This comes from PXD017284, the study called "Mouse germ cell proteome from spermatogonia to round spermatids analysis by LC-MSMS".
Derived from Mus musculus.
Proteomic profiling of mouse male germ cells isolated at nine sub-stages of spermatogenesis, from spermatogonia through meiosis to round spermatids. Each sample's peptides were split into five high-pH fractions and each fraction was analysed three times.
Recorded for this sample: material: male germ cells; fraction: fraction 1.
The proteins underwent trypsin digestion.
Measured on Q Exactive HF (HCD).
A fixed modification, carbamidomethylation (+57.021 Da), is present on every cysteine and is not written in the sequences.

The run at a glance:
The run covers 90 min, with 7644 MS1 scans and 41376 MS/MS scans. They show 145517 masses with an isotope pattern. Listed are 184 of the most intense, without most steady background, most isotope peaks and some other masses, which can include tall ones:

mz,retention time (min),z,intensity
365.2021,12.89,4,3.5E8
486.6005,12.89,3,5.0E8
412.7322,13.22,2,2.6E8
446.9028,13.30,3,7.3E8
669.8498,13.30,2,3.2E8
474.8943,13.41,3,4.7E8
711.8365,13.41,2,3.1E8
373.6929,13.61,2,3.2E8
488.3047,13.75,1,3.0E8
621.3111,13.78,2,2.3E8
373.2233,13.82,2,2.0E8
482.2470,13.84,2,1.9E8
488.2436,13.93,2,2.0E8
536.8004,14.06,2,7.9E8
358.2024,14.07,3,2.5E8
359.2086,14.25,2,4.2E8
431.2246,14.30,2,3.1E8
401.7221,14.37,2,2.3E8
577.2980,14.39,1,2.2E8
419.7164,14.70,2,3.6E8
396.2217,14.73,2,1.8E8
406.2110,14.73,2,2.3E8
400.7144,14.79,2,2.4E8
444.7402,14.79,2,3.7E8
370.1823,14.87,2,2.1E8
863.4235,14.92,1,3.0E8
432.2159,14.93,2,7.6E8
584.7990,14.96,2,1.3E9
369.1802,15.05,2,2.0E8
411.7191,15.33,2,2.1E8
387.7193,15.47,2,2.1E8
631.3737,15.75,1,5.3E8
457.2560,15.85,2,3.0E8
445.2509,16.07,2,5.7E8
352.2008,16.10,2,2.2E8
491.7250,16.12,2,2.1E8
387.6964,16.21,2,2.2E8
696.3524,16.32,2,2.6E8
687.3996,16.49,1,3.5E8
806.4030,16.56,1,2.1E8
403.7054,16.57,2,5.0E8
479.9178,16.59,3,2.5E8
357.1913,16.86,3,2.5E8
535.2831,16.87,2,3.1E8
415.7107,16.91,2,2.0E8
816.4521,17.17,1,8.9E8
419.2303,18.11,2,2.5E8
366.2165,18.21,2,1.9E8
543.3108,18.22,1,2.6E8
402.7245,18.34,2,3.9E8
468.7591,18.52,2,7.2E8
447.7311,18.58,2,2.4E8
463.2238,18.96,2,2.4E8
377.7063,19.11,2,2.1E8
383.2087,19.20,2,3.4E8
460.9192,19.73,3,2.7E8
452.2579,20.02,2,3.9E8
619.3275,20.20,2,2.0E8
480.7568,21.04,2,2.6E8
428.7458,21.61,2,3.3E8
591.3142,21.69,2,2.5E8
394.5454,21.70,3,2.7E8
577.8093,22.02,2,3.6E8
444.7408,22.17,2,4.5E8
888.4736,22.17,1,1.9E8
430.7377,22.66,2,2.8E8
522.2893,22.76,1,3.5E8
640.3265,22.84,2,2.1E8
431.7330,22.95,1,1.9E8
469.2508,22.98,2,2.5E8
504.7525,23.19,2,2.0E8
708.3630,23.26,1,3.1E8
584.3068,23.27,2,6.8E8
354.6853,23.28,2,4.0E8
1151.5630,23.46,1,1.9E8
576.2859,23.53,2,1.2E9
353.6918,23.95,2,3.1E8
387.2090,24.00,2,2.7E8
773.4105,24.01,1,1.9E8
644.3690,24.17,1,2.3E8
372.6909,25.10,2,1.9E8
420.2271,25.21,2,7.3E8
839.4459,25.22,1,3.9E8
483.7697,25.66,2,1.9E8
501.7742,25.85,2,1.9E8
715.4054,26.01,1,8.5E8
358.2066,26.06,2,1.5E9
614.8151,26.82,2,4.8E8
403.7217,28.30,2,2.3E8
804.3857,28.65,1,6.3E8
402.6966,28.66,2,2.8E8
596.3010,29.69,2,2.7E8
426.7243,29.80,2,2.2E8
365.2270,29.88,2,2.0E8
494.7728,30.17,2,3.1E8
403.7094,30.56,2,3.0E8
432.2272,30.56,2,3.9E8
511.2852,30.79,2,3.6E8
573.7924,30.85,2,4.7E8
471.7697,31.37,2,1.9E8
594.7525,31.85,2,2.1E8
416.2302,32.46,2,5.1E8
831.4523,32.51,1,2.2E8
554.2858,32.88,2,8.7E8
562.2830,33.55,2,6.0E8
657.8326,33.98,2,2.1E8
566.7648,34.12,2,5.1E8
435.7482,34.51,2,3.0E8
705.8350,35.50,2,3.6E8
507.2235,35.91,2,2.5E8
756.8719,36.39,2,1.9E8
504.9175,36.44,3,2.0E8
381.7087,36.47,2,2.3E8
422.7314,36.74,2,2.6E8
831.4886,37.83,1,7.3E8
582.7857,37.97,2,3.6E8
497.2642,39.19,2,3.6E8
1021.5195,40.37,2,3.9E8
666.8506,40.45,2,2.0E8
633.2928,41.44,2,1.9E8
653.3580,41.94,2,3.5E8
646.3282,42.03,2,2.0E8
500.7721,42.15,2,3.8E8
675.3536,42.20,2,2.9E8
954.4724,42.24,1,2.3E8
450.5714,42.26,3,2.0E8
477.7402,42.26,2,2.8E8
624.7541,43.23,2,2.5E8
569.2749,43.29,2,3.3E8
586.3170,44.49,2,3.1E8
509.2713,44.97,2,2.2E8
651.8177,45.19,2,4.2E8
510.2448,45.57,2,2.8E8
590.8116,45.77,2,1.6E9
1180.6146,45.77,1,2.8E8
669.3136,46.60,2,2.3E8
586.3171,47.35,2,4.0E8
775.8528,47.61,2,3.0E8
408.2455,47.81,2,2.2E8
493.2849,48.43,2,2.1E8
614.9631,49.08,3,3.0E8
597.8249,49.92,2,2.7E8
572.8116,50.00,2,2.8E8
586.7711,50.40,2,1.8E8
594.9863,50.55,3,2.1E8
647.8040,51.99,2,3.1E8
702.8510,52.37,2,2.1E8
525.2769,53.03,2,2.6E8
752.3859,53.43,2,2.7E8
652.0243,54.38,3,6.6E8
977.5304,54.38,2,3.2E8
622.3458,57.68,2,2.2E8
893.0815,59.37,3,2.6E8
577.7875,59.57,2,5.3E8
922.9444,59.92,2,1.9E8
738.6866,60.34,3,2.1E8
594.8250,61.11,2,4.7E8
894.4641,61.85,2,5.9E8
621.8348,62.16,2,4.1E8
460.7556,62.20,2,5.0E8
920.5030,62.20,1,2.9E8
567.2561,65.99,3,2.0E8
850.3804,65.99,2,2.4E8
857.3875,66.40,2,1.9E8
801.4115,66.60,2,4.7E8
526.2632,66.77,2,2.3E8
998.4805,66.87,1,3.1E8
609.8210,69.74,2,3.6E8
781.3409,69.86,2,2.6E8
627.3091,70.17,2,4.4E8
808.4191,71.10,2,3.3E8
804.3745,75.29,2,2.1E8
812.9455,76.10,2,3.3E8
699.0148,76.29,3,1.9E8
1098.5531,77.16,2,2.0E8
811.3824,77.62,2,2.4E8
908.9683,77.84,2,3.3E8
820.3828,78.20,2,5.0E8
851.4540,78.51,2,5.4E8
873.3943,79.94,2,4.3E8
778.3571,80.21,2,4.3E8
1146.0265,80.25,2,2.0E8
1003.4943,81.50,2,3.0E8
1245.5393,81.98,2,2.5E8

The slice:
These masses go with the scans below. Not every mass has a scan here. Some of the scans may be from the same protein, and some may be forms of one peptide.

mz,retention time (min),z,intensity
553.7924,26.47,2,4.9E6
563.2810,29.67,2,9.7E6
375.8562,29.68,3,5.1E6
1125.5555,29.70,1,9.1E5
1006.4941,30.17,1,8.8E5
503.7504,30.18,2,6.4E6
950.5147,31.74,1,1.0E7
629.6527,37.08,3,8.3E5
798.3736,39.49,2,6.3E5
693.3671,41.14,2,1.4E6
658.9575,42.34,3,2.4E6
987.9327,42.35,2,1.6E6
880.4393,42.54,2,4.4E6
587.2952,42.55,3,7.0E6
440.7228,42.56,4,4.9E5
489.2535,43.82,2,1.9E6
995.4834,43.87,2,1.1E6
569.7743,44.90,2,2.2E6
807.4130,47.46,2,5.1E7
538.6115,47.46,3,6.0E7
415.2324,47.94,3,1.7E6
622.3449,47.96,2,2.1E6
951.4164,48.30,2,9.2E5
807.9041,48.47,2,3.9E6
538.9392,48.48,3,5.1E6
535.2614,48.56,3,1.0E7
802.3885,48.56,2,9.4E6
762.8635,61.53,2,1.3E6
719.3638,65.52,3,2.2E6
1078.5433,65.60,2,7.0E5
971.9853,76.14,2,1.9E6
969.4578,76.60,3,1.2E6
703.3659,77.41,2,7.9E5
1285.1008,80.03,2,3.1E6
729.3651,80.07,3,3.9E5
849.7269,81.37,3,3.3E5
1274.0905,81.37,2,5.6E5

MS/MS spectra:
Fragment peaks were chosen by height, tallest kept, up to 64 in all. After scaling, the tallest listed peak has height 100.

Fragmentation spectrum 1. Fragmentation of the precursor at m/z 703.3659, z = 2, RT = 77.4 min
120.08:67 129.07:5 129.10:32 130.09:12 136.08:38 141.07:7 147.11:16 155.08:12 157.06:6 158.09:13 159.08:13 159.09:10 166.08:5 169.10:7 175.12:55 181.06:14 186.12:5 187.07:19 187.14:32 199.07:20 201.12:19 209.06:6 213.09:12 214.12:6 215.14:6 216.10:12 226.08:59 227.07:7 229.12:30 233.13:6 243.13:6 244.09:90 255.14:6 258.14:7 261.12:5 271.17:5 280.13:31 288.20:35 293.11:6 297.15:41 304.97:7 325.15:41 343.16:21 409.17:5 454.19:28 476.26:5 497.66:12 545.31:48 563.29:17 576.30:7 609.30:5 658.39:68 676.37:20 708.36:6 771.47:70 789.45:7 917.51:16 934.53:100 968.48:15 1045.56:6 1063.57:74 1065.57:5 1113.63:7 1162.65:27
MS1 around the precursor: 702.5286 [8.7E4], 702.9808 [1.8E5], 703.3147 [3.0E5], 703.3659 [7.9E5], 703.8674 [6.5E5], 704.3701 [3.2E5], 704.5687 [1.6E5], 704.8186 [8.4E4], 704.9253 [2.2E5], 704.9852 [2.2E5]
Labelled peaks: y1 175.12 | y2 288.20 | y4 545.31 | y5 658.39 | y6 771.47 | y7 934.53 | y8 1063.57 | y9 1162.65 | b2 244.09 | b3 343.16 | y1-NH3 158.09 | y2-NH3 271.17 | y7-NH3 917.51 | y8-H2O 1045.56 | b2-H2O 226.08 | b2-NH3 227.07 | b3-H2O 325.15 | b4-H2O 454.19 | a2 216.10 | int. NV-CO 186.12 | int. VE-CO 201.12 | int. NV 214.12 | int. EL-CO 215.14 | int. VE 229.12 | int. EL 243.13 | int. EY 293.11 | imm Y 136.08
Rank 1: ENVEYLIQELR (0.99)
From: Vacuolar protein sorting-associated protein 45 (Vps45, P97390)

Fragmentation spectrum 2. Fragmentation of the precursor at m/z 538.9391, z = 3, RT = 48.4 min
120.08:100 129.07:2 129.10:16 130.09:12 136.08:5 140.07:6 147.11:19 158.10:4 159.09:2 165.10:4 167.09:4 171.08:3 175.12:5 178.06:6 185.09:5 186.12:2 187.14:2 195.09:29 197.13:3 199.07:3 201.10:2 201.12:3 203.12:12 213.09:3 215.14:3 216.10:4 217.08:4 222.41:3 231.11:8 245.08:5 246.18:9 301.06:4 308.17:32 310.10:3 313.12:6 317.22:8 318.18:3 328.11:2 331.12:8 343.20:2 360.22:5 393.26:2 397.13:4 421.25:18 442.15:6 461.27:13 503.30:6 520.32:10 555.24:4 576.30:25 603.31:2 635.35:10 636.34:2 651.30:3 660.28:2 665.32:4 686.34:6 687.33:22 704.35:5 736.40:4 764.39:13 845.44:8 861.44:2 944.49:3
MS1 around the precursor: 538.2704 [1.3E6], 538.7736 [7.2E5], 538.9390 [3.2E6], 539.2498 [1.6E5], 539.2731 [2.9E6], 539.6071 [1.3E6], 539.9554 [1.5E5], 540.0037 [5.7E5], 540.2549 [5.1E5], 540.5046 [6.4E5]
Labelled peaks: y1 147.11 | y2 246.18 | y3 360.22 | y4 461.27 | y5 576.30 | y6 704.35 | b2 195.09 | b3 308.17 | b4 421.25 | b5 520.32 | b6 635.35 | b6++ 318.18 | b7 764.39 | y1-H2O 129.10 | y1-NH3 130.09 | y3-NH3 343.20 | y6-H2O 686.34 | y6-NH3 687.33 | a2 167.09 | a4 393.26 | a7 736.40 | int. N(+0.98)T-H2O 199.07 | int. TN 216.10 | int. N(+0.98)T 217.08 | int. DE 245.08 | int. N(+0.98)TN-H2O 313.12 | int. N(+0.98)TN 331.12 | imm F 120.08
Rank 1: GHILVDEFQN(+0.98)TNVK (0.99)
From: Glutathione reductase, mitochondrial (Gsr, P47791)

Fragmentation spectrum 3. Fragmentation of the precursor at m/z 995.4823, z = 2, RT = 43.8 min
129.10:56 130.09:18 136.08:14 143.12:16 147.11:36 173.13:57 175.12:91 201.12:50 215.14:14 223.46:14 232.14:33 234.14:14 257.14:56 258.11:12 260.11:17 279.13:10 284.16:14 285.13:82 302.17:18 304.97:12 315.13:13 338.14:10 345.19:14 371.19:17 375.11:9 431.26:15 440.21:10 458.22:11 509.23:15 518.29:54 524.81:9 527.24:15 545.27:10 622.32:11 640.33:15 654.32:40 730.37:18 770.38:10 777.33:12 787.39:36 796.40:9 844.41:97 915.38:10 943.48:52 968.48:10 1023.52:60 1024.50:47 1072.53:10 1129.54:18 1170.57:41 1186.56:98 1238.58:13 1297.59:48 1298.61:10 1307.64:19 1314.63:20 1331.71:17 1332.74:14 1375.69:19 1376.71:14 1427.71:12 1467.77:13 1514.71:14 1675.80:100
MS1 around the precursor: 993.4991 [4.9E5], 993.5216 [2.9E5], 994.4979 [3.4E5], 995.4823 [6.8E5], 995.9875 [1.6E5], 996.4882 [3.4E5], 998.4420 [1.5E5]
Labelled peaks: y1 147.11 | y4 431.26 | y5 518.29 | y7 730.37 | y8 787.39 | y9 844.41 | y10 943.48 | y11 1072.53 | y12 1129.54 | y13 1186.56 | y14 1314.63 | y15 1427.71 | b2 201.12 | b3 302.17 | y1-H2O 129.10 | y1-NH3 130.09 | y14-NH3 1297.59 | b3-H2O 284.16 | b4-H2O 371.19 | b5-H2O 458.22 | a2 173.13 | int. LT 215.14
Rank 1: SLTSSSLQGGEVGGPDSGNLK (0.99)
From: KAT8 regulatory NSL complex subunit 1 (Kansl1, Q80TG1)

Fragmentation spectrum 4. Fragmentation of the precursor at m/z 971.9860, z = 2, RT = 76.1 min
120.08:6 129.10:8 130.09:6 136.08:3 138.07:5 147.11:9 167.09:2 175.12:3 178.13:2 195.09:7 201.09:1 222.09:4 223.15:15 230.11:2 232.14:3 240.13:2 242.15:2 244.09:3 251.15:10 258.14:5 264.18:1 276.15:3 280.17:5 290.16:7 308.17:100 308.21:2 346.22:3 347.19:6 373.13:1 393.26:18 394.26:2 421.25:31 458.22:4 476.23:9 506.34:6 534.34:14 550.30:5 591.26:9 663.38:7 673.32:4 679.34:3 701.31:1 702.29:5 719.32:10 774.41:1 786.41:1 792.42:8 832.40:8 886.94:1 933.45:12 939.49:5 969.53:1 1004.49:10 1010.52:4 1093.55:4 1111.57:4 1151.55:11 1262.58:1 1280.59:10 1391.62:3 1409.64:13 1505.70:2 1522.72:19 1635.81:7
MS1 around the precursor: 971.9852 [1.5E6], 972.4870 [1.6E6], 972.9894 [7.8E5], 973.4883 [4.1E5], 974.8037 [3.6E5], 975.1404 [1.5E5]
Labelled peaks: y1 147.11 | y2 276.15 | y3 347.19 | y4 476.23 | y5 591.26 | y6 719.32 | y7 832.40 | y8 933.45 | y9 1004.49 | y10 1151.55 | y11 1280.59 | y12 1409.64 | y13 1522.72 | y14 1635.81 | y15++ 886.94 | b3 308.17 | b4 421.25 | b5 534.34 | b6 663.38 | b7 792.42 | b8 939.49 | b9 1010.52 | b10 1111.57 | y1-H2O 129.10 | y1-NH3 130.09 | y2-H2O 258.14 | y4-H2O 458.22 | y6-H2O 701.31 | y6-NH3 702.29 | y11-H2O 1262.58 | y12-H2O 1391.62 | y13-NH3 1505.70 | b3-H2O 290.16 | b7-H2O 774.41 | b10-H2O 1093.55 | a3 280.17 | a4 393.26 | a5 506.34 | int. GH-CO 167.09 | int. GH 195.09 | int. EA 201.09 | int. HI-CO 223.15 | int. LQ 242.15 | int. QD 244.09 | int. HI 251.15 | imm F 120.08
Rank 1: LGHILEEFATLQDEAEK (0.99)
From: N-alpha-acetyltransferase 35, NatC auxiliary subunit (Naa35, Q6PHQ8)

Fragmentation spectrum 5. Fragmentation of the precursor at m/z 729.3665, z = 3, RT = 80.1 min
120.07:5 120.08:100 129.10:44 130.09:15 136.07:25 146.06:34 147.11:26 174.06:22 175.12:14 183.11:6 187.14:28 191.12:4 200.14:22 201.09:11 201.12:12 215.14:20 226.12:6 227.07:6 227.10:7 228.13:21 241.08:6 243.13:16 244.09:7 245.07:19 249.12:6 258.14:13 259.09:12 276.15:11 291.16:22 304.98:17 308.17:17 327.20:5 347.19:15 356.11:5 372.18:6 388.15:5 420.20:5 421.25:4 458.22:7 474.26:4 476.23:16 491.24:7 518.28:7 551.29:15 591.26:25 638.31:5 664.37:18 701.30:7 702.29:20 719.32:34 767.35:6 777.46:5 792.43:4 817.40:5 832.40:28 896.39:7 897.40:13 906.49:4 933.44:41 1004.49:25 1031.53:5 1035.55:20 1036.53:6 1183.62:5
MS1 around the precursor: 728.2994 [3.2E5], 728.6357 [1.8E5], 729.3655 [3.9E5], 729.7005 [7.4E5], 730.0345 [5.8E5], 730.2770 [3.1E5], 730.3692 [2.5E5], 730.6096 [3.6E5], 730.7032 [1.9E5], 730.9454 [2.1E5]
Against scan 4, the neutral mass is about 243.12 Da heavier. The peaks in common include scan 4's y2, y3, y4, y5, y6, y7, y8 and y9. Shifted by that mass: that scan's b3 to 551.29 (b5 here), b4 to 664.37 (b6 here), b5 to 777.46 (b7 here), b6 to 906.49 (b8 here), b7 to 1035.55 (b9 here).
Labelled peaks: y1 147.11 | y2 276.15 | y3 347.19 | y4 476.23 | y5 591.26 | y6 719.32 | y7 832.40 | y8 933.44 | y9 1004.49 | b5 551.29 | b6 664.37 | b7 777.46 | b8 906.49 | b9 1035.55 | b9++ 518.28 | y1-H2O 129.10 | y1-NH3 130.09 | y2-H2O 258.14 | y4-H2O 458.22 | y6-H2O 701.30 | y6-NH3 702.29 | b2-H2O 226.12 | b2-NH3 227.10 | int. TL-CO 187.14 | int. EA 201.09 | int. TL 215.14 | int. DE-H2O 227.07 | int. EE-H2O 241.08 | int. LE 243.13 | int. QD 244.09 | int. DE 245.07 | int. EE 259.09 | int. LGH 308.17 | int. LEE 372.18 | int. LGHI 421.25 | imm F 120.08
Rank 1: DKLGHILEEFATLQDEAEK (0.99)
From: N-alpha-acetyltransferase 35, NatC auxiliary subunit (Naa35, Q6PHQ8)

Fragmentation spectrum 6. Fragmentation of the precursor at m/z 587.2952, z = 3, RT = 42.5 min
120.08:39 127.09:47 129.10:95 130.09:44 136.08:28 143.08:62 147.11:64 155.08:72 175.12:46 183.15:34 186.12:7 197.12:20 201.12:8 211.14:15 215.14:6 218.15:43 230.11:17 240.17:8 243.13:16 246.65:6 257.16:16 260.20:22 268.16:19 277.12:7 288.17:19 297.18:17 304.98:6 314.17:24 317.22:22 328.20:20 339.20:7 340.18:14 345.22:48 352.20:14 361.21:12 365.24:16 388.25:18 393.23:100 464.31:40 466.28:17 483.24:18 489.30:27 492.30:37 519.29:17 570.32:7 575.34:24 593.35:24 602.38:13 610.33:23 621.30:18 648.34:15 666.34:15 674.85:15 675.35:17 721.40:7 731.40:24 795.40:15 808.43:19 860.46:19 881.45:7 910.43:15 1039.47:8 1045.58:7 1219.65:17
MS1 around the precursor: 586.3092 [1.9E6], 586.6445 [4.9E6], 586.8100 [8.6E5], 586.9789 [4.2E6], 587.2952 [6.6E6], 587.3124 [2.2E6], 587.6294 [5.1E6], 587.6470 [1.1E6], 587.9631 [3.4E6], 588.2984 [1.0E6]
Labelled peaks: y1 147.11 | y2 218.15 | y3 317.22 | y4 388.25 | y5 519.29 | y6 648.34 | y7 795.40 | y8 910.43 | y9 1039.47 | b3 393.23 | b3++ 197.12 | b4 492.30 | b4++ 246.65 | b5 593.35 | b5++ 297.18 | b6 721.40 | b6++ 361.21 | b8++ 483.24 | b10++ 621.30 | y1-H2O 129.10 | y1-NH3 130.09 | y2-NH3 201.12 | b2-NH3++ 120.08 | b5-H2O 575.34 | b5-H2O++ 288.17 | b6-H2O++ 352.20 | a3 365.24 | a4 464.31 | int. TQ 230.11 | int. FE 277.12
Rank 1: RVHVTQEDFEMAVAK (0.99)
From: 26S proteasome regulatory subunit 8 (Psmc5, P62196)
Probable second peptide in the scan: AAGPLESSGKEEITQLK [z=3] - b2 143.08 | y2 260.20 | y4 489.30 | y5 602.38 | y7 860.46 | y9 1045.58 | y11 1219.65

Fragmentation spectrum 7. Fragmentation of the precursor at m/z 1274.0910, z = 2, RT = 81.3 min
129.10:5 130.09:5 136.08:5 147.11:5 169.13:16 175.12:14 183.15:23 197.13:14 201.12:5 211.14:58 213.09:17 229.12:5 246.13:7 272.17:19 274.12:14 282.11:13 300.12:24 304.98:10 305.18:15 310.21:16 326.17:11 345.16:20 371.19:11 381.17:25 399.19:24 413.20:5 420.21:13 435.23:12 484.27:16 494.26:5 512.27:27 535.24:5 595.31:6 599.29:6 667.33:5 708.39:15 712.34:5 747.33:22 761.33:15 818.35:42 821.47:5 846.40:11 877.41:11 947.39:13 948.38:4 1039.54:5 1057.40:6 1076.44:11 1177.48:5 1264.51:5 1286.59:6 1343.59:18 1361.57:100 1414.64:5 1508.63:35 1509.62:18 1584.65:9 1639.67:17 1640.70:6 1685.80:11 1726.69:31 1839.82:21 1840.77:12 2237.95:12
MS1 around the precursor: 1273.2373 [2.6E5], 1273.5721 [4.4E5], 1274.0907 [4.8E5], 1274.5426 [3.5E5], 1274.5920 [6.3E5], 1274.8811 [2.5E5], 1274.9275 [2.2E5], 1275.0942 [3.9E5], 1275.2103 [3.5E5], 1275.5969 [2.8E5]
Labelled peaks: y1 147.11 | y3 305.18 | y4 420.21 | y5 535.24 | y7 761.33 | y8 818.35 | y9 947.39 | y10 1076.44 | y11 1177.48 | y12 1264.51 | y13 1361.57 | y14 1508.63 | y15 1639.67 | y16 1726.69 | y17 1839.82 | y21 2237.95 | b2 211.14 | b3 310.21 | b7 708.39 | b8 821.47 | b10 1039.54 | y1-H2O 129.10 | y1-NH3 130.09 | y2-NH3 201.12 | a2 183.15 | int. PV-CO 169.13 | int. PV 197.13 | int. PD 213.09 | int. PDS-H2O 282.11 | int. PDS 300.12 | int. VPDS 399.19 | int. PDSVL 512.27 | int. PVPDSV 595.31
Rank 1: LPVPDSVLSMFPSTEEGPEDDSAK (0.99)
From: U6 snRNA phosphodiesterase 1 (Usb1, Q91W78)

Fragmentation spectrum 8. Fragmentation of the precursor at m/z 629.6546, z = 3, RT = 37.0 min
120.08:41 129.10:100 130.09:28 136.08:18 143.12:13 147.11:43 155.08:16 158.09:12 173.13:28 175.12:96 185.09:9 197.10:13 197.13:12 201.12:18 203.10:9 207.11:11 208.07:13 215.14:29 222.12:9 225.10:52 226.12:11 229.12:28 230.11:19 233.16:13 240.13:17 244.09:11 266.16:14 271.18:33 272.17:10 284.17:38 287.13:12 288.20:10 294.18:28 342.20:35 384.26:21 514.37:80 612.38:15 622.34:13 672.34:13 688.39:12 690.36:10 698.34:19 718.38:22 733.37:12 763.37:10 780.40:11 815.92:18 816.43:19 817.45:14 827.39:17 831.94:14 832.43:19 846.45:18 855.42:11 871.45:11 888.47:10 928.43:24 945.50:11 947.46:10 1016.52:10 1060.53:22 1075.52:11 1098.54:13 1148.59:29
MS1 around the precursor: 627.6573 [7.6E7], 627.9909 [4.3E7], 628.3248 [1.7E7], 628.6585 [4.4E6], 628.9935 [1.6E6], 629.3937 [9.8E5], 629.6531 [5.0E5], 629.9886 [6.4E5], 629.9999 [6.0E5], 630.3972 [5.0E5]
Labelled peaks: y1 147.11 | y2 284.17 | y6 698.34 | y7 827.39 | y8 928.43 | y10 1098.54 | y16++ 831.94 | b2 225.10 | b7 690.36 | b9 846.45 | y1-H2O 129.10 | y1-NH3 130.09 | y2-H2O 266.16 | b7-H2O 672.34 | a2 197.10
Rank 1: SHPPIGTVGLTEDEAVHK (0.99)
From: Glutathione reductase, mitochondrial (Gsr, P47791)

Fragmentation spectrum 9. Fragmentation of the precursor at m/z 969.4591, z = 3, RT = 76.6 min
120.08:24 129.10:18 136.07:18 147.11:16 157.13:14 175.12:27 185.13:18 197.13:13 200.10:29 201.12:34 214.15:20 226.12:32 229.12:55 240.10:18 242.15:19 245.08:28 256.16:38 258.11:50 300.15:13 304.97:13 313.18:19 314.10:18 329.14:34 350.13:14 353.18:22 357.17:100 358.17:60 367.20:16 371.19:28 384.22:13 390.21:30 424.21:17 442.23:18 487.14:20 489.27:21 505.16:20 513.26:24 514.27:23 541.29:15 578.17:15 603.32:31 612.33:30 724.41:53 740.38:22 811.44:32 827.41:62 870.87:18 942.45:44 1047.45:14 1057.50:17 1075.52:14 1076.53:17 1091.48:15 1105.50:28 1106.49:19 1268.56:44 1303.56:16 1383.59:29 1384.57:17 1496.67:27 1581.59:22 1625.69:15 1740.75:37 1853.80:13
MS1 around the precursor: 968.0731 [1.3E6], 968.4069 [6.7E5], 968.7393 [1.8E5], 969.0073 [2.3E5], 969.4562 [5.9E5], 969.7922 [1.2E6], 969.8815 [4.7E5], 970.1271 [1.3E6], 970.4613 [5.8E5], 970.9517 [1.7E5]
Labelled peaks: y1 175.12 | y3 390.21 | y4 489.27 | y5 603.32 | y6 740.38 | y7 827.41 | y8 942.45 | y9 1105.50 | y10 1268.56 | y11 1383.59 | y12 1496.67 | y14 1740.75 | y14++ 870.87 | y15 1853.80 | y18++ 1091.48 | b2 229.12 | b3 357.17 | b5 541.29 | b6 612.33 | y17-NH3++ 1047.45 | a2 201.12 | int. IA-CO 157.13 | int. IA 185.13 | int. AQ 200.10 | int. QI-CO 214.15 | int. EQ-H2O 240.10 | int. QI 242.15 | int. N(+0.98)E 245.08 | int. IAA 256.16 | int. EQ 258.11 | int. QIA 313.18 | int. AQE 329.14 | int. EQI-H2O 353.18 | int. EQI 371.19 | int. QIAA 384.22 | int. EQIA 442.23 | imm Y 136.07
Rank 1: VEQIAAIAQELN(+0.98)ELDYYDSHNVNTR (0.40) / something unlisted (0.60)
From: Alpha-actinin-4 (Actn4, P57780), if the peptide is right

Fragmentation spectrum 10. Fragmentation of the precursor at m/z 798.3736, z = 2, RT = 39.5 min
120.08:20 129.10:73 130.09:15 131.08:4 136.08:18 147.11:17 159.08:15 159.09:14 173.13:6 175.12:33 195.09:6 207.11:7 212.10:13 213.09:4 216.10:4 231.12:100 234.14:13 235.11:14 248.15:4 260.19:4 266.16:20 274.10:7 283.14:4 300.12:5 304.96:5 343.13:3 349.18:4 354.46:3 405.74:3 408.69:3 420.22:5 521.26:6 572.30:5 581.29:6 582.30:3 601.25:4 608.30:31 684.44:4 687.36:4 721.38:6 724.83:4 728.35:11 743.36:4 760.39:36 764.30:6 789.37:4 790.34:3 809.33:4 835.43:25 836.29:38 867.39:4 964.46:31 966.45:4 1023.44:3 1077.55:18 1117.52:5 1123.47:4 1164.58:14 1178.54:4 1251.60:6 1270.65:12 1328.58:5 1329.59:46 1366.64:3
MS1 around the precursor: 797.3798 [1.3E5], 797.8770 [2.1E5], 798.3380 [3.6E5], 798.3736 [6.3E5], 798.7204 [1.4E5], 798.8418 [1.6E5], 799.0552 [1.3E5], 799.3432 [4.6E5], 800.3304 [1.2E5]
Labelled peaks: y1 175.12 | y3 349.18 | y4 420.22 | y5 521.26 | y6 608.30 | y7 721.38 | y8 835.43 | y9 964.46 | y10 1077.55 | y11 1164.58 | y12 1251.60 | y13 1366.64 | b2 159.08 | b3-H2O 212.10 | a2 131.08 | p-H2O++ 789.37 | int. SAD 274.10
Rank 1: ASADSSLENLSTASSR (0.99)
From: RAS protein activator like 2 (Rasal2, E9PW37)

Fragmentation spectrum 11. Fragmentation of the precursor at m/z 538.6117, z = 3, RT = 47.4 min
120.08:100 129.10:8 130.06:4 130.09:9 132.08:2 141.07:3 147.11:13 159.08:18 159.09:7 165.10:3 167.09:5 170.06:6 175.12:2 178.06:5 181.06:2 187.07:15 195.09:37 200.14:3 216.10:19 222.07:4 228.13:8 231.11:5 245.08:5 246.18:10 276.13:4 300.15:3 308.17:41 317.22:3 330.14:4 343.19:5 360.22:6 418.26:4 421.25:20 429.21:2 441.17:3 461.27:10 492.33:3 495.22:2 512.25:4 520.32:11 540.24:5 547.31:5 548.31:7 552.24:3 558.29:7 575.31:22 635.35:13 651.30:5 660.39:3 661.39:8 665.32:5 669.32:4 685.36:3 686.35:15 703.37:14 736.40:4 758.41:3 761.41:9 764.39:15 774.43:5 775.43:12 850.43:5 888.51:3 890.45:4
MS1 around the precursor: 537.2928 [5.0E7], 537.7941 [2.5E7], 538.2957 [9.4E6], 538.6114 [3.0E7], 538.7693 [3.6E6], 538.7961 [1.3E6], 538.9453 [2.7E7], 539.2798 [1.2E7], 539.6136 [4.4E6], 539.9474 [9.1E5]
Compared with scan 2, the neutral mass is about 0.98 Da lighter. Recurring here: scan 2's b4, b5, b6, b7, y1, y2, y3 and y4. Shifted by that mass: that scan's y5 to 575.31, y6 to 703.37.
Labelled peaks: y1 147.11 | y2 246.18 | y3 360.22 | y4 461.27 | y5 575.31 | y6 703.37 | b2 195.09 | b3 308.17 | b4 421.25 | b5 520.32 | b6 635.35 | b7 764.39 | y1-H2O 129.10 | y1-NH3 130.09 | y5-NH3 558.29 | y6-H2O 685.36 | y6-NH3 686.35 | a2 167.09 | a5 492.33 | a7 736.40 | int. NT 216.10 | int. DE 245.08 | int. FQ 276.13 | int. NTN 330.14 | int. NTNV 429.21 | imm F 120.08
Rank 1: GHILVDEFQNTNVK (0.99)
From: Glutathione reductase, mitochondrial (Gsr, P47791)
Probable second peptide in the scan: DALNIETAVK [z=2] - b2 187.07 | b3 300.15 | y3 317.22 | y4 418.26 | y5 547.31 | y6 660.39 | y7 774.43

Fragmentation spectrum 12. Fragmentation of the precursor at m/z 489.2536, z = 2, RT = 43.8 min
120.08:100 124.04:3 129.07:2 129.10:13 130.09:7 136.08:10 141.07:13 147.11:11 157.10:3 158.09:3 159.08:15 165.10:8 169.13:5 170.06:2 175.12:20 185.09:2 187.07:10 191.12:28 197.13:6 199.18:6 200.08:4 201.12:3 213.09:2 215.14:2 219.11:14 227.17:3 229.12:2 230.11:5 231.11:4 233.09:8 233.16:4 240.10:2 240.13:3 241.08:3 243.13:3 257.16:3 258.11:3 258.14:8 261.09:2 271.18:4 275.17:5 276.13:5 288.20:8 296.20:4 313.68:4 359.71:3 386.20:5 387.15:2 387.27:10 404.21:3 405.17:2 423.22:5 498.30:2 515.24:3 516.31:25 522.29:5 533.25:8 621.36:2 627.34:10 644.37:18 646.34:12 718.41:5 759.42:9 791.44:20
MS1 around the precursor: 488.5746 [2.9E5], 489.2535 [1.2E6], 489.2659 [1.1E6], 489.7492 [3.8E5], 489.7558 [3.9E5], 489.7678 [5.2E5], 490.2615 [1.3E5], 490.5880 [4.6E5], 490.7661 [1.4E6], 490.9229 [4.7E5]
Labelled peaks: y1 175.12 | y2 288.20 | y3 387.27 | y4 516.31 | y5 644.37 | y6 791.44 | b2 187.07 | y1-NH3 158.09 | y2-NH3 271.18 | y4-H2O 498.30 | y5-NH3 627.34 | y5-H2O++ 313.68 | a2 159.08 | int. EV-CO 201.12 | int. EV 229.12 | int. QE-CO 230.11 | int. QE-H2O 240.10 | int. QE 258.11 | int. EFQ 405.17 | imm F 120.08
Rank 1: GEFQEVLR (0.99)
From: Transducin beta-like protein 2 (Tbl2, Q9R099)

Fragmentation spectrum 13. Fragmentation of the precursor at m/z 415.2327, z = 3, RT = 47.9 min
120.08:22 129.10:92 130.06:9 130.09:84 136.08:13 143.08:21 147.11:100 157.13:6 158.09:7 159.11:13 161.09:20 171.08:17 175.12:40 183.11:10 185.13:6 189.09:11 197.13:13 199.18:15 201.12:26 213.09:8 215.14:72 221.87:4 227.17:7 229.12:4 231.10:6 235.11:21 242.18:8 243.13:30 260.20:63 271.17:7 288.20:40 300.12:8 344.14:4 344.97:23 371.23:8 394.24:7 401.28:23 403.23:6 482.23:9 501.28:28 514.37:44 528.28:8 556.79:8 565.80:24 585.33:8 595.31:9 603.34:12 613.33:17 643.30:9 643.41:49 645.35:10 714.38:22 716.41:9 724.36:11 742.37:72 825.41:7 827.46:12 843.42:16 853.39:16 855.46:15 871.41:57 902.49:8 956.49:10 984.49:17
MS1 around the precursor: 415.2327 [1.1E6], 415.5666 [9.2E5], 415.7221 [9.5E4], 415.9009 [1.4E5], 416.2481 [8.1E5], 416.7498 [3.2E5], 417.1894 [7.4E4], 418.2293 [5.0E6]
Labelled peaks: y1 147.11 | y2 260.20 | y6++ 394.24 | y7 902.49 | y8++ 501.28 | y9++ 565.80 | b2 243.13 | b5 613.33 | b7 855.46 | b8 984.49 | y1-H2O 129.10 | y1-NH3 130.09 | y2-H2O 242.18 | y3-H2O 371.23 | y9-H2O++ 556.79 | b5-H2O 595.31 | a2 215.14 | a7 827.46 | a8 956.49 | int. EVD 344.14 | int. RLEE 528.28
Rank 1: LEVDRLEELK (0.99)
From: Protein regulator of cytokinesis 1 (Prc1, Q99K43)

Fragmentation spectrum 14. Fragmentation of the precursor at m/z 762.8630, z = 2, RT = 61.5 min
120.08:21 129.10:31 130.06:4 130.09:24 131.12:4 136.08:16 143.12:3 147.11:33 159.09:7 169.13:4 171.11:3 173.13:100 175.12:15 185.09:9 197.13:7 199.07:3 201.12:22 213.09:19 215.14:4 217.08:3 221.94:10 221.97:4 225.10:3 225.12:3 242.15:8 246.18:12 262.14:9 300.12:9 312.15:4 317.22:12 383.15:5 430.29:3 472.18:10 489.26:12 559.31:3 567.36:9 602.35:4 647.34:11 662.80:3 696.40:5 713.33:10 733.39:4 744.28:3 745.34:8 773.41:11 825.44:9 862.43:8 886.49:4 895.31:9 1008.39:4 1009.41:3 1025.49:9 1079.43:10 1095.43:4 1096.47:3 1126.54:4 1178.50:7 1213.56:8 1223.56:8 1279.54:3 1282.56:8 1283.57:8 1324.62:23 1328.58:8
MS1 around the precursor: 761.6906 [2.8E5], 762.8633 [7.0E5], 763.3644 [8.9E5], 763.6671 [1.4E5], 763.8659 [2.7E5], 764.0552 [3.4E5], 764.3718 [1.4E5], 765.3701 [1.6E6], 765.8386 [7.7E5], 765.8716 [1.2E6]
Labelled peaks: y1 147.11 | y2 262.14 | y5 489.26 | y6 602.35 | y7 733.39 | y8 862.43 | y9 1025.49 | y10 1126.54 | y11 1213.56 | y12 1328.58 | y13++ 713.33 | b2 197.13 | b3 312.15 | y1-H2O 129.10 | y1-NH3 130.09 | a2 169.13 | int. PDS 300.12 | imm Y 136.08
Rank 1: VPDSTYEMIGGLDK (0.99)
From: 26S proteasome regulatory subunit 8 (Psmc5, P62196)

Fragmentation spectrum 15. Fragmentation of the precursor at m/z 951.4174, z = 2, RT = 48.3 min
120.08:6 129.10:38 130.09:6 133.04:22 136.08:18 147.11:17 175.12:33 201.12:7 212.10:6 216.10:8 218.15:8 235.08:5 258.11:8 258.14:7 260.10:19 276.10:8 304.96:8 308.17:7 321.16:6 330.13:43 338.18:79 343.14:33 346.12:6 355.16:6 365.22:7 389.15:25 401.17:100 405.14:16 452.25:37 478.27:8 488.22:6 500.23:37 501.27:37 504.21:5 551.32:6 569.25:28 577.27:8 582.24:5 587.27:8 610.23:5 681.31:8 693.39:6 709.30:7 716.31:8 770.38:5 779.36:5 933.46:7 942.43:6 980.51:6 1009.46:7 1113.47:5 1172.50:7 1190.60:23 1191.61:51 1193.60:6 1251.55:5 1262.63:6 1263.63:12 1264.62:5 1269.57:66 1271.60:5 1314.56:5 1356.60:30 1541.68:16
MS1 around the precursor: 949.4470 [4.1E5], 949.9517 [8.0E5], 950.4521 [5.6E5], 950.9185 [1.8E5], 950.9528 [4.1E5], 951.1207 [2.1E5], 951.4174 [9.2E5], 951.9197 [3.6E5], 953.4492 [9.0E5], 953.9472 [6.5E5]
Labelled peaks: y1 175.12 | y4 577.27 | y6 779.36 | y8 1009.46 | y9 1172.50 | y10 1269.57 | y11 1356.60 | y13 1541.68 | b2 201.12 | y10-H2O 1251.55 | b3-H2O 343.14 | p-H2O++ 942.43 | int. CGQ 346.12 | int. TSWE 504.21 | imm C(cam) 133.04 | imm Y 136.08
Rank 1: LSCGQSPYTETTSWER (0.99)
From: RAS protein activator like 2 (Rasal2, E9PW37)

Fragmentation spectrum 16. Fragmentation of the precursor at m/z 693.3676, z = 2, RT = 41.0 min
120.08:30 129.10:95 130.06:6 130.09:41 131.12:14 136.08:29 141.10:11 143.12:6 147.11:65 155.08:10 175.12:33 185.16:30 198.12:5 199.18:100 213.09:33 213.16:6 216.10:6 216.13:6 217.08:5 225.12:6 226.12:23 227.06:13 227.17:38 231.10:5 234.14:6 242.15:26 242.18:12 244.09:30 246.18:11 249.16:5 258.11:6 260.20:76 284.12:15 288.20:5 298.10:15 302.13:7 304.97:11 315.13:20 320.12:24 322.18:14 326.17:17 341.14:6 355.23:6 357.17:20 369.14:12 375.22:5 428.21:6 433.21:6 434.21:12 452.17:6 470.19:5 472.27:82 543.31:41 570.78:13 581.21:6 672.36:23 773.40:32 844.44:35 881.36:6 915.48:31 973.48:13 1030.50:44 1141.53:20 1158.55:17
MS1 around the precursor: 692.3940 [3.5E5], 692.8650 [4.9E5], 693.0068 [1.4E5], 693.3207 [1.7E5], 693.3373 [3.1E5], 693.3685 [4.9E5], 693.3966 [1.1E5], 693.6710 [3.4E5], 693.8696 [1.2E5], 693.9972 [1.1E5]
Labelled peaks: y1 147.11 | y2 260.20 | y3 375.22 | y4 472.27 | y5 543.31 | y6 672.36 | y7 773.40 | y8 844.44 | y9 915.48 | y10 1030.50 | y11 1158.55 | b2 227.17 | b3 355.23 | y1-H2O 129.10 | y1-NH3 130.09 | y2-H2O 242.18 | y11-NH3 1141.53 | y11-H2O++ 570.78 | a2 199.18 | int. PD 213.09 | int. QD-CO 216.10 | int. TE 231.10 | int. LQ 242.15 | int. QD 244.09 | int. DAA 258.11 | int. APD 284.12 | int. ATE 302.13 | int. QDA 315.13 | int. PDI 326.17 | int. LQD 357.17 | int. LQDA 428.21
Rank 1: ILQDAATEAPDIK as its M+1 isotope (0.99)
From: Protection of telomeres protein 1 (Pot1, Q91WC1)

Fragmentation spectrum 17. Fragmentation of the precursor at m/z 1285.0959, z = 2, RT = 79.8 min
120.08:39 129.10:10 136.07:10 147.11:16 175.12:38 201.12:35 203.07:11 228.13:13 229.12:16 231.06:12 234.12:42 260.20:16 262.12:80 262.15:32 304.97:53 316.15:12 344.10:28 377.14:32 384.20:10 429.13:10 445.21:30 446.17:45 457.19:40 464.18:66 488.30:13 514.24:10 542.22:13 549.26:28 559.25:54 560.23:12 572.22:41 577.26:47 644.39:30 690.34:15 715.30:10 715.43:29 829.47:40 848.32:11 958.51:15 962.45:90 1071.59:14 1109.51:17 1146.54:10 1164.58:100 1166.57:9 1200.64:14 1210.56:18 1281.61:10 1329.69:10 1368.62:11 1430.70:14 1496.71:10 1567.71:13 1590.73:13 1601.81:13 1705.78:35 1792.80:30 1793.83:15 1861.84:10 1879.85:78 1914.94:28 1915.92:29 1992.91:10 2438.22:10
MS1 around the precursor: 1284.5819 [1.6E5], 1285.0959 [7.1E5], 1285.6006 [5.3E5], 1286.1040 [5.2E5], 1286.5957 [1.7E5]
Labelled peaks: y1 147.11 | y2 260.20 | y4 488.30 | y6 644.39 | y7 715.43 | y8 829.47 | y9 958.51 | y10 1071.59 | y11 1200.64 | y12 1329.69 | y15 1705.78 | y16 1792.80 | y17 1879.85 | y18 1992.91 | b2 262.12 | b3 377.14 | b4 464.18 | b5 577.26 | b6 690.34 | y1-H2O 129.10 | y17-H2O 1861.84 | b4-H2O 446.17 | b5-H2O 559.25 | b5-NH3 560.23 | a2 234.12 | a5 549.26 | int. SL 201.12 | int. DS 203.07 | int. AGV 228.13 | int. VE 229.12 | int. DSL 316.15 | imm F 120.08
Rank 1: NFDSLISSN(+0.98)CTEELENAGVEVLK (0.95)
From: Glutathione reductase, mitochondrial (Gsr, P47791)

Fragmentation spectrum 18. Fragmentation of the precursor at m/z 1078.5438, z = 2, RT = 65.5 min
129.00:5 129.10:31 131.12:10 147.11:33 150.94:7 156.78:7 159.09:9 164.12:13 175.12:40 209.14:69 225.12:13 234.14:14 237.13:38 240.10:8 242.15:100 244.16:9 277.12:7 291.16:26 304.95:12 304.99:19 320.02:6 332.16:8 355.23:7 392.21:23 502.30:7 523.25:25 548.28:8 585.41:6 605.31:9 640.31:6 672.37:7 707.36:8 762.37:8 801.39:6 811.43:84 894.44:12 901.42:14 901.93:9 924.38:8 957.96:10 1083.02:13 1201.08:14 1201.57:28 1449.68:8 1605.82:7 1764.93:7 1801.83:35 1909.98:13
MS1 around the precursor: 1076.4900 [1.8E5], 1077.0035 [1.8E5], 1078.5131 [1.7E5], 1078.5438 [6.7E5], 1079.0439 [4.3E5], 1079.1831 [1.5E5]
Labelled peaks: y1 147.11 | y2 234.14 | y3 291.16 | y4 392.21 | y5 523.25 | y7 707.36 | y16 1801.83 | y16++ 901.42 | y17++ 957.96 | b2 242.15 | b3 355.23 | y1-H2O 129.10 | b2-NH3 225.12
Rank 1: LQIPEEEREPVEAIMTGSK (0.90)
From: Protein regulator of cytokinesis 1 (Prc1, Q99K43)

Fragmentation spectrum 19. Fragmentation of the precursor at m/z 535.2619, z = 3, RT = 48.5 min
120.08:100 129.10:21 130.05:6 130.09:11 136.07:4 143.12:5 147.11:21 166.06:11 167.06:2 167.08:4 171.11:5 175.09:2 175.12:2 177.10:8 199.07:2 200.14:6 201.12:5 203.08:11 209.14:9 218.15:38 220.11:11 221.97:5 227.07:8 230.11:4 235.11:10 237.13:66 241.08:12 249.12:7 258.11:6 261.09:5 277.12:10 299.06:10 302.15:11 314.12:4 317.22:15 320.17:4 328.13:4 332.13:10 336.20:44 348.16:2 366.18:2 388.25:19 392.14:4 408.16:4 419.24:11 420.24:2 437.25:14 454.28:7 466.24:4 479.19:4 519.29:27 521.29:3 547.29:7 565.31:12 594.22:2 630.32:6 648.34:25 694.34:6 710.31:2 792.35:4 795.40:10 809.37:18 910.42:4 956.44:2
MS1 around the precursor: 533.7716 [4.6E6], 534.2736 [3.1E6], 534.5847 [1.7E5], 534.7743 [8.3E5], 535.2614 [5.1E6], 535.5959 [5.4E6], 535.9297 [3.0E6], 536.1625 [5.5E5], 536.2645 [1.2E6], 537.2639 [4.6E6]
Against scan 6, the neutral mass is about 156.10 Da lighter. Shared peaks include scan 6's y1, y2, y3, y4, y5, y6, y7 and y8. Shifted by that mass: that scan's b3 to 237.13 (b2 here), b4 to 336.20 (b3 here), b5 to 437.25 (b4 here), b6 to 565.31 (b5 here).
Labelled peaks: y1 147.11 | y2 218.15 | y3 317.22 | y4 388.25 | y5 519.29 | y6 648.34 | y7 795.40 | y8 910.42 | b2 237.13 | b3 336.20 | b4 437.25 | b5 565.31 | b6 694.34 | b7 809.37 | b8 956.44 | y1-H2O 129.10 | y1-NH3 130.09 | y2-H2O 200.14 | y2-NH3 201.12 | y6-H2O 630.32 | b4-H2O 419.24 | b5-H2O 547.29 | b7-NH3 792.35 | a2 209.14 | int. AV-CO 143.12 | int. AV 171.11 | int. MA-CO 175.09 | int. MA 203.08 | int. TQ 230.11 | int. FE-CO 249.12 | int. QE 258.11 | int. EM 261.09 | int. FE 277.12 | int. MAV 302.15 | int. EMA-H2O 314.12 | int. EMA 332.13 | int. EDF 392.14 | int. FEM 408.16 | int. HVTQ 466.24 | int. FEMA 479.19 | imm F 120.08
Rank 1: VHVTQEDFEMAVAK (0.99)
From: 26S proteasome regulatory subunit 8 (Psmc5, P62196)

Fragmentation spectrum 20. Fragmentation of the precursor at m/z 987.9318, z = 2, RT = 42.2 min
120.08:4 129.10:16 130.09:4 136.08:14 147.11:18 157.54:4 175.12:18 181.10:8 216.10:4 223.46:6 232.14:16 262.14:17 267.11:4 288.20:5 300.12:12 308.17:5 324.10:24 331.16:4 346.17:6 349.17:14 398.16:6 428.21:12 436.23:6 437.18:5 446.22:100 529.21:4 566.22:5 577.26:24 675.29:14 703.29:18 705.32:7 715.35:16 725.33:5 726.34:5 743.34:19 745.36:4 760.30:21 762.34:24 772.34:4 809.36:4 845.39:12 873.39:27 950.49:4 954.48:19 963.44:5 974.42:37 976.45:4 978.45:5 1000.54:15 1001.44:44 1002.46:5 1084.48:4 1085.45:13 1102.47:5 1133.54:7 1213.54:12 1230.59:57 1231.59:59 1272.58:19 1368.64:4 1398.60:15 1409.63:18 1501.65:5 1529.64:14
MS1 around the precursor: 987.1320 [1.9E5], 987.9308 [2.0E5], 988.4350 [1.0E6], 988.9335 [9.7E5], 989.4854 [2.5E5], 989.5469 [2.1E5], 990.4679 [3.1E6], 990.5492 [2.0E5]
Labelled peaks: y1 147.11 | y2 262.14 | y3 349.17 | y4 446.22 | y5 577.26 | b12 1398.60 | b13 1529.64 | y1-H2O 129.10 | y1-NH3 130.09 | y3-H2O 331.16 | y4-H2O 428.21 | a13 1501.65 | int. PSD 300.12
Rank 1: KSGKECSLVDM(+15.99)M(+15.99)MPSDK (0.90)
From: Centriole and centriolar satellite protein OFD1 (Ofd1, Q80Z25)
Probable second peptide in the scan: GAGLGYSHPGLGSSEEIEGR [z=2] - y1 175.12 | y2 232.14 | b8 743.34 | y9 963.44 | y11 1133.54 | y12 1230.59

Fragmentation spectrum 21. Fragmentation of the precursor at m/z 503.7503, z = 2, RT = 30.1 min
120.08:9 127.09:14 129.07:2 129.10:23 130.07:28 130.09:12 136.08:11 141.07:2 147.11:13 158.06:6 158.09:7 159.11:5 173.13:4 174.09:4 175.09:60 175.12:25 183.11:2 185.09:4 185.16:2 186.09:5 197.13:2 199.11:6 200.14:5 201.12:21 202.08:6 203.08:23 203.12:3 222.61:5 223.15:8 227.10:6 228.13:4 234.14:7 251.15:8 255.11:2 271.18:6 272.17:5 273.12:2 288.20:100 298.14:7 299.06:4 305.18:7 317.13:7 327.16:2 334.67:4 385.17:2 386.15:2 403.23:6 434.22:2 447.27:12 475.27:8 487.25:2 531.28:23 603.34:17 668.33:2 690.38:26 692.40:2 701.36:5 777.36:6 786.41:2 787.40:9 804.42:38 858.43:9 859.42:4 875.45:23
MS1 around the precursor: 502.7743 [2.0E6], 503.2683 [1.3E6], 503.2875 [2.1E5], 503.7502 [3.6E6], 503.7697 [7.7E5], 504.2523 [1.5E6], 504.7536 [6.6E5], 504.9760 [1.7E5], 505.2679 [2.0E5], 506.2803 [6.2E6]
Labelled peaks: y1 175.12 | y2 288.20 | y3 403.23 | y5 603.34 | y6 690.38 | y7 804.42 | y8 875.45 | b2 203.08 | b3 317.13 | y1-NH3 158.09 | y2-NH3 271.18 | y4-NH3 487.25 | y7-H2O 786.41 | y8-NH3 858.43 | b4-H2O 386.15 | a2 175.09 | int. VT-CO 173.13 | int. NS-CO 174.09 | int. VT-H2O 183.11 | int. AN 186.09 | int. VT 201.12 | int. NS 202.08 | int. ANS-H2O 255.11 | int. ANS 273.12
Rank 1: MANSVTDLR (0.99)
From: N-alpha-acetyltransferase 35, NatC auxiliary subunit (Naa35, Q6PHQ8)

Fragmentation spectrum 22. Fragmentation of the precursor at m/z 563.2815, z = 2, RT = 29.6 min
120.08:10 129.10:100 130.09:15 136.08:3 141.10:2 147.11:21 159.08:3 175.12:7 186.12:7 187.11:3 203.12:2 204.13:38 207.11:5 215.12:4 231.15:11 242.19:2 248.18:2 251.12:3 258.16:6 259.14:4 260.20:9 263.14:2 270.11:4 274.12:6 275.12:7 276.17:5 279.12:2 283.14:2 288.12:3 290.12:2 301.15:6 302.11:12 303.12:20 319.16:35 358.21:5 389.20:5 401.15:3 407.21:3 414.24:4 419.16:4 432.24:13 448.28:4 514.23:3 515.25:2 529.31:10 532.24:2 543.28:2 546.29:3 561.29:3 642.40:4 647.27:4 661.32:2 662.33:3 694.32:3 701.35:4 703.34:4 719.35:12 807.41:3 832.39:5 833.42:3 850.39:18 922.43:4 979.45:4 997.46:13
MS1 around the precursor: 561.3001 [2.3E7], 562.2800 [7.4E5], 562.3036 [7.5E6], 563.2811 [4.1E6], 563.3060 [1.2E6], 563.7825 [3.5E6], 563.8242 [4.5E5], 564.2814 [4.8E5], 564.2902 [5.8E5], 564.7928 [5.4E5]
Labelled peaks: y1 147.11 | y2 204.13 | y3 319.16 | y4 432.24 | y5 561.29 | y6 662.33 | y7 719.35 | y8 850.39 | y9 997.46 | b2 276.17 | b3 407.21 | b5++ 283.14 | b6 694.32 | b7 807.41 | b8 922.43 | b9 979.45 | y1-H2O 129.10 | y1-NH3 130.09 | y2-H2O 186.12 | y2-NH3 187.11 | y3-H2O 301.15 | y4-H2O 414.24 | y5-H2O 543.28 | y7-H2O 701.35 | y8-H2O 832.39 | b2-H2O 258.16 | b2-NH3 259.14 | b3-H2O 389.20 | a2 248.18 | int. GT 159.08 | int. FM-CO 251.12 | int. GTE-H2O 270.11 | int. FM 279.12 | int. GTE 288.12 | int. MGT 290.12 | int. MGTE 419.16 | imm F 120.08
Rank 1: KFMGTELN(+0.98)GK (0.99)
From: D-3-phosphoglycerate dehydrogenase (Phgdh, Q61753)

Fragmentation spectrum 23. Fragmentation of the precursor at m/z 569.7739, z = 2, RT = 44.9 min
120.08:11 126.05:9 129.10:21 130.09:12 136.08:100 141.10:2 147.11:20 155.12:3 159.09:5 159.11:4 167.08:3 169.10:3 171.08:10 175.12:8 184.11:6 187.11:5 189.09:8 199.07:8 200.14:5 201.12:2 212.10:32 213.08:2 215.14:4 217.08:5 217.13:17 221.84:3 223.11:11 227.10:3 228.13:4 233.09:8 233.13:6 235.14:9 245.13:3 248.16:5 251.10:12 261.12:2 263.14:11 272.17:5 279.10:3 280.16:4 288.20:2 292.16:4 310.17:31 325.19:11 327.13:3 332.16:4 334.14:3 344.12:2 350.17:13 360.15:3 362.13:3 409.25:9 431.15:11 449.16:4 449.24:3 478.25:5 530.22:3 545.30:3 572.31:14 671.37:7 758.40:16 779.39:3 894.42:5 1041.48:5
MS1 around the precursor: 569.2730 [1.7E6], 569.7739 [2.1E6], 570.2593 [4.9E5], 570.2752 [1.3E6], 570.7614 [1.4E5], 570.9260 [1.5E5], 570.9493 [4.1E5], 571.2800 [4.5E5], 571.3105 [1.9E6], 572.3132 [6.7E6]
Labelled peaks: y1 147.11 | y2 310.17 | y3 409.25 | y4 572.31 | y5 671.37 | y6 758.40 | b2 217.08 | y1-H2O 129.10 | y1-NH3 130.09 | y2-H2O 292.16 | b2-H2O 199.07 | b3-H2O 362.13 | b4-H2O 449.16 | a2 189.09 | int. SV-CO 159.11 | int. SV-H2O 169.10 | int. SV 187.11 | int. SY-CO 223.11 | int. SY-H2O 233.09 | int. VY-CO 235.14 | int. SY 251.10 | int. VY 263.14 | int. YSV-H2O 332.16 | int. YSV 350.17 | int. SVYV 449.24 | imm Y 136.08
Rank 1: ESYSVYVYK as its M+1 isotope (0.90)
From: Histone H2B type 1-F/J/L (H2bc7, P10853) (or a close relative)

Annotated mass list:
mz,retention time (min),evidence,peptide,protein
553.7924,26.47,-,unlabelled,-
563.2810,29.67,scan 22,KFMGTELN(+0.98)GK,Phgdh
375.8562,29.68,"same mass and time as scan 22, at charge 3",KFMGTELN(+0.98)GK,Phgdh
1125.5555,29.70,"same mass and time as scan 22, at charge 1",KFMGTELN(+0.98)GK,Phgdh
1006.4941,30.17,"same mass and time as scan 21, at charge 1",MANSVTDLR,Naa35
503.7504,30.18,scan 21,MANSVTDLR,Naa35
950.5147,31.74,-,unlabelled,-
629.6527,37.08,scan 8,SHPPIGTVGLTEDEAVHK,Gsr
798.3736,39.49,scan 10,ASADSSLENLSTASSR,Rasal2
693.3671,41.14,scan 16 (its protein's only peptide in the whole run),ILQDAATEAPDIK as its M+1 isotope,Pot1 (rests on one peptide)
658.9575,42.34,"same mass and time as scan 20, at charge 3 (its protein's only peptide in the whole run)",KSGKECSLVDM(+15.99)M(+15.99)MPSDK,Ofd1 (rests on one peptide)
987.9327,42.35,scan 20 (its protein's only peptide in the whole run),KSGKECSLVDM(+15.99)M(+15.99)MPSDK,Ofd1 (rests on one peptide)
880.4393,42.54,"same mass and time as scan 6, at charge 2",RVHVTQEDFEMAVAK,Psmc5
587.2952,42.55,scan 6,RVHVTQEDFEMAVAK,Psmc5
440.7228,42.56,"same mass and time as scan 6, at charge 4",RVHVTQEDFEMAVAK,Psmc5
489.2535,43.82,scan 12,GEFQEVLR,Tbl2
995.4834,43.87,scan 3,SLTSSSLQGGEVGGPDSGNLK,Kansl1
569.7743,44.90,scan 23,ESYSVYVYK as its M+1 isotope,H2bc7 (or a close relative)
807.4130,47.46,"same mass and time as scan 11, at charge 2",GHILVDEFQNTNVK,Gsr
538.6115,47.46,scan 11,GHILVDEFQNTNVK,Gsr
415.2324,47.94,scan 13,LEVDRLEELK,Prc1
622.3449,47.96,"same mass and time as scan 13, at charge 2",LEVDRLEELK,Prc1
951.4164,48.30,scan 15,LSCGQSPYTETTSWER,Rasal2
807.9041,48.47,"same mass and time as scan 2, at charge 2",GHILVDEFQN(+0.98)TNVK,Gsr
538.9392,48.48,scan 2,GHILVDEFQN(+0.98)TNVK,Gsr
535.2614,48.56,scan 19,VHVTQEDFEMAVAK,Psmc5
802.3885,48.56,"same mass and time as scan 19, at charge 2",VHVTQEDFEMAVAK,Psmc5
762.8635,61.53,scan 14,VPDSTYEMIGGLDK,Psmc5
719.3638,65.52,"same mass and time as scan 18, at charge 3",LQIPEEEREPVEAIMTGSK,Prc1
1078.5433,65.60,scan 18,LQIPEEEREPVEAIMTGSK,Prc1
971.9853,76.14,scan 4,LGHILEEFATLQDEAEK,Naa35
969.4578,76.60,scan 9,VEQIAAIAQELN(+0.98)ELDYYDSHNVNTR (only a guess),"Actn4, if the peptide is right"
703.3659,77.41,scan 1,ENVEYLIQELR,Vps45
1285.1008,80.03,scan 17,NFDSLISSN(+0.98)CTEELENAGVEVLK,Gsr
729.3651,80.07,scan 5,DKLGHILEEFATLQDEAEK,Naa35
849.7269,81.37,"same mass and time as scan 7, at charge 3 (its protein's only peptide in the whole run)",LPVPDSVLSMFPSTEEGPEDDSAK,Usb1 (rests on one peptide)
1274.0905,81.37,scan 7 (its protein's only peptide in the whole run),LPVPDSVLSMFPSTEEGPEDDSAK,Usb1 (rests on one peptide)

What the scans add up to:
- Scans 2, 8, 11 and 17: 3 peptides of Glutathione reductase, mitochondrial (Gsr, P47791). These scans cover residues 247-269, 333-346 and 395-412 of its 500 residues.
- Scans 4, 5 and 21: 3 peptides of N-alpha-acetyltransferase 35, NatC auxiliary subunit (Naa35, Q6PHQ8). These scans cover residues 184-192 and 448-466 of its 725 residues.
- Scans 6, 14 and 19: 3 peptides of 26S proteasome regulatory subunit 8 (Psmc5, P62196). These scans cover residues 143-156 and 375-389 of its 406 residues.
- Scans 10 and 15: 2 peptides of RAS protein activator like 2 (Rasal2, E9PW37). These scans cover residues 77-92 and 945-960 of its 1286 residues.
- Scans 13 and 18: 2 peptides of Protein regulator of cytokinesis 1 (Prc1, Q99K43). These scans cover residues 250-268 and 277-286 of its 603 residues.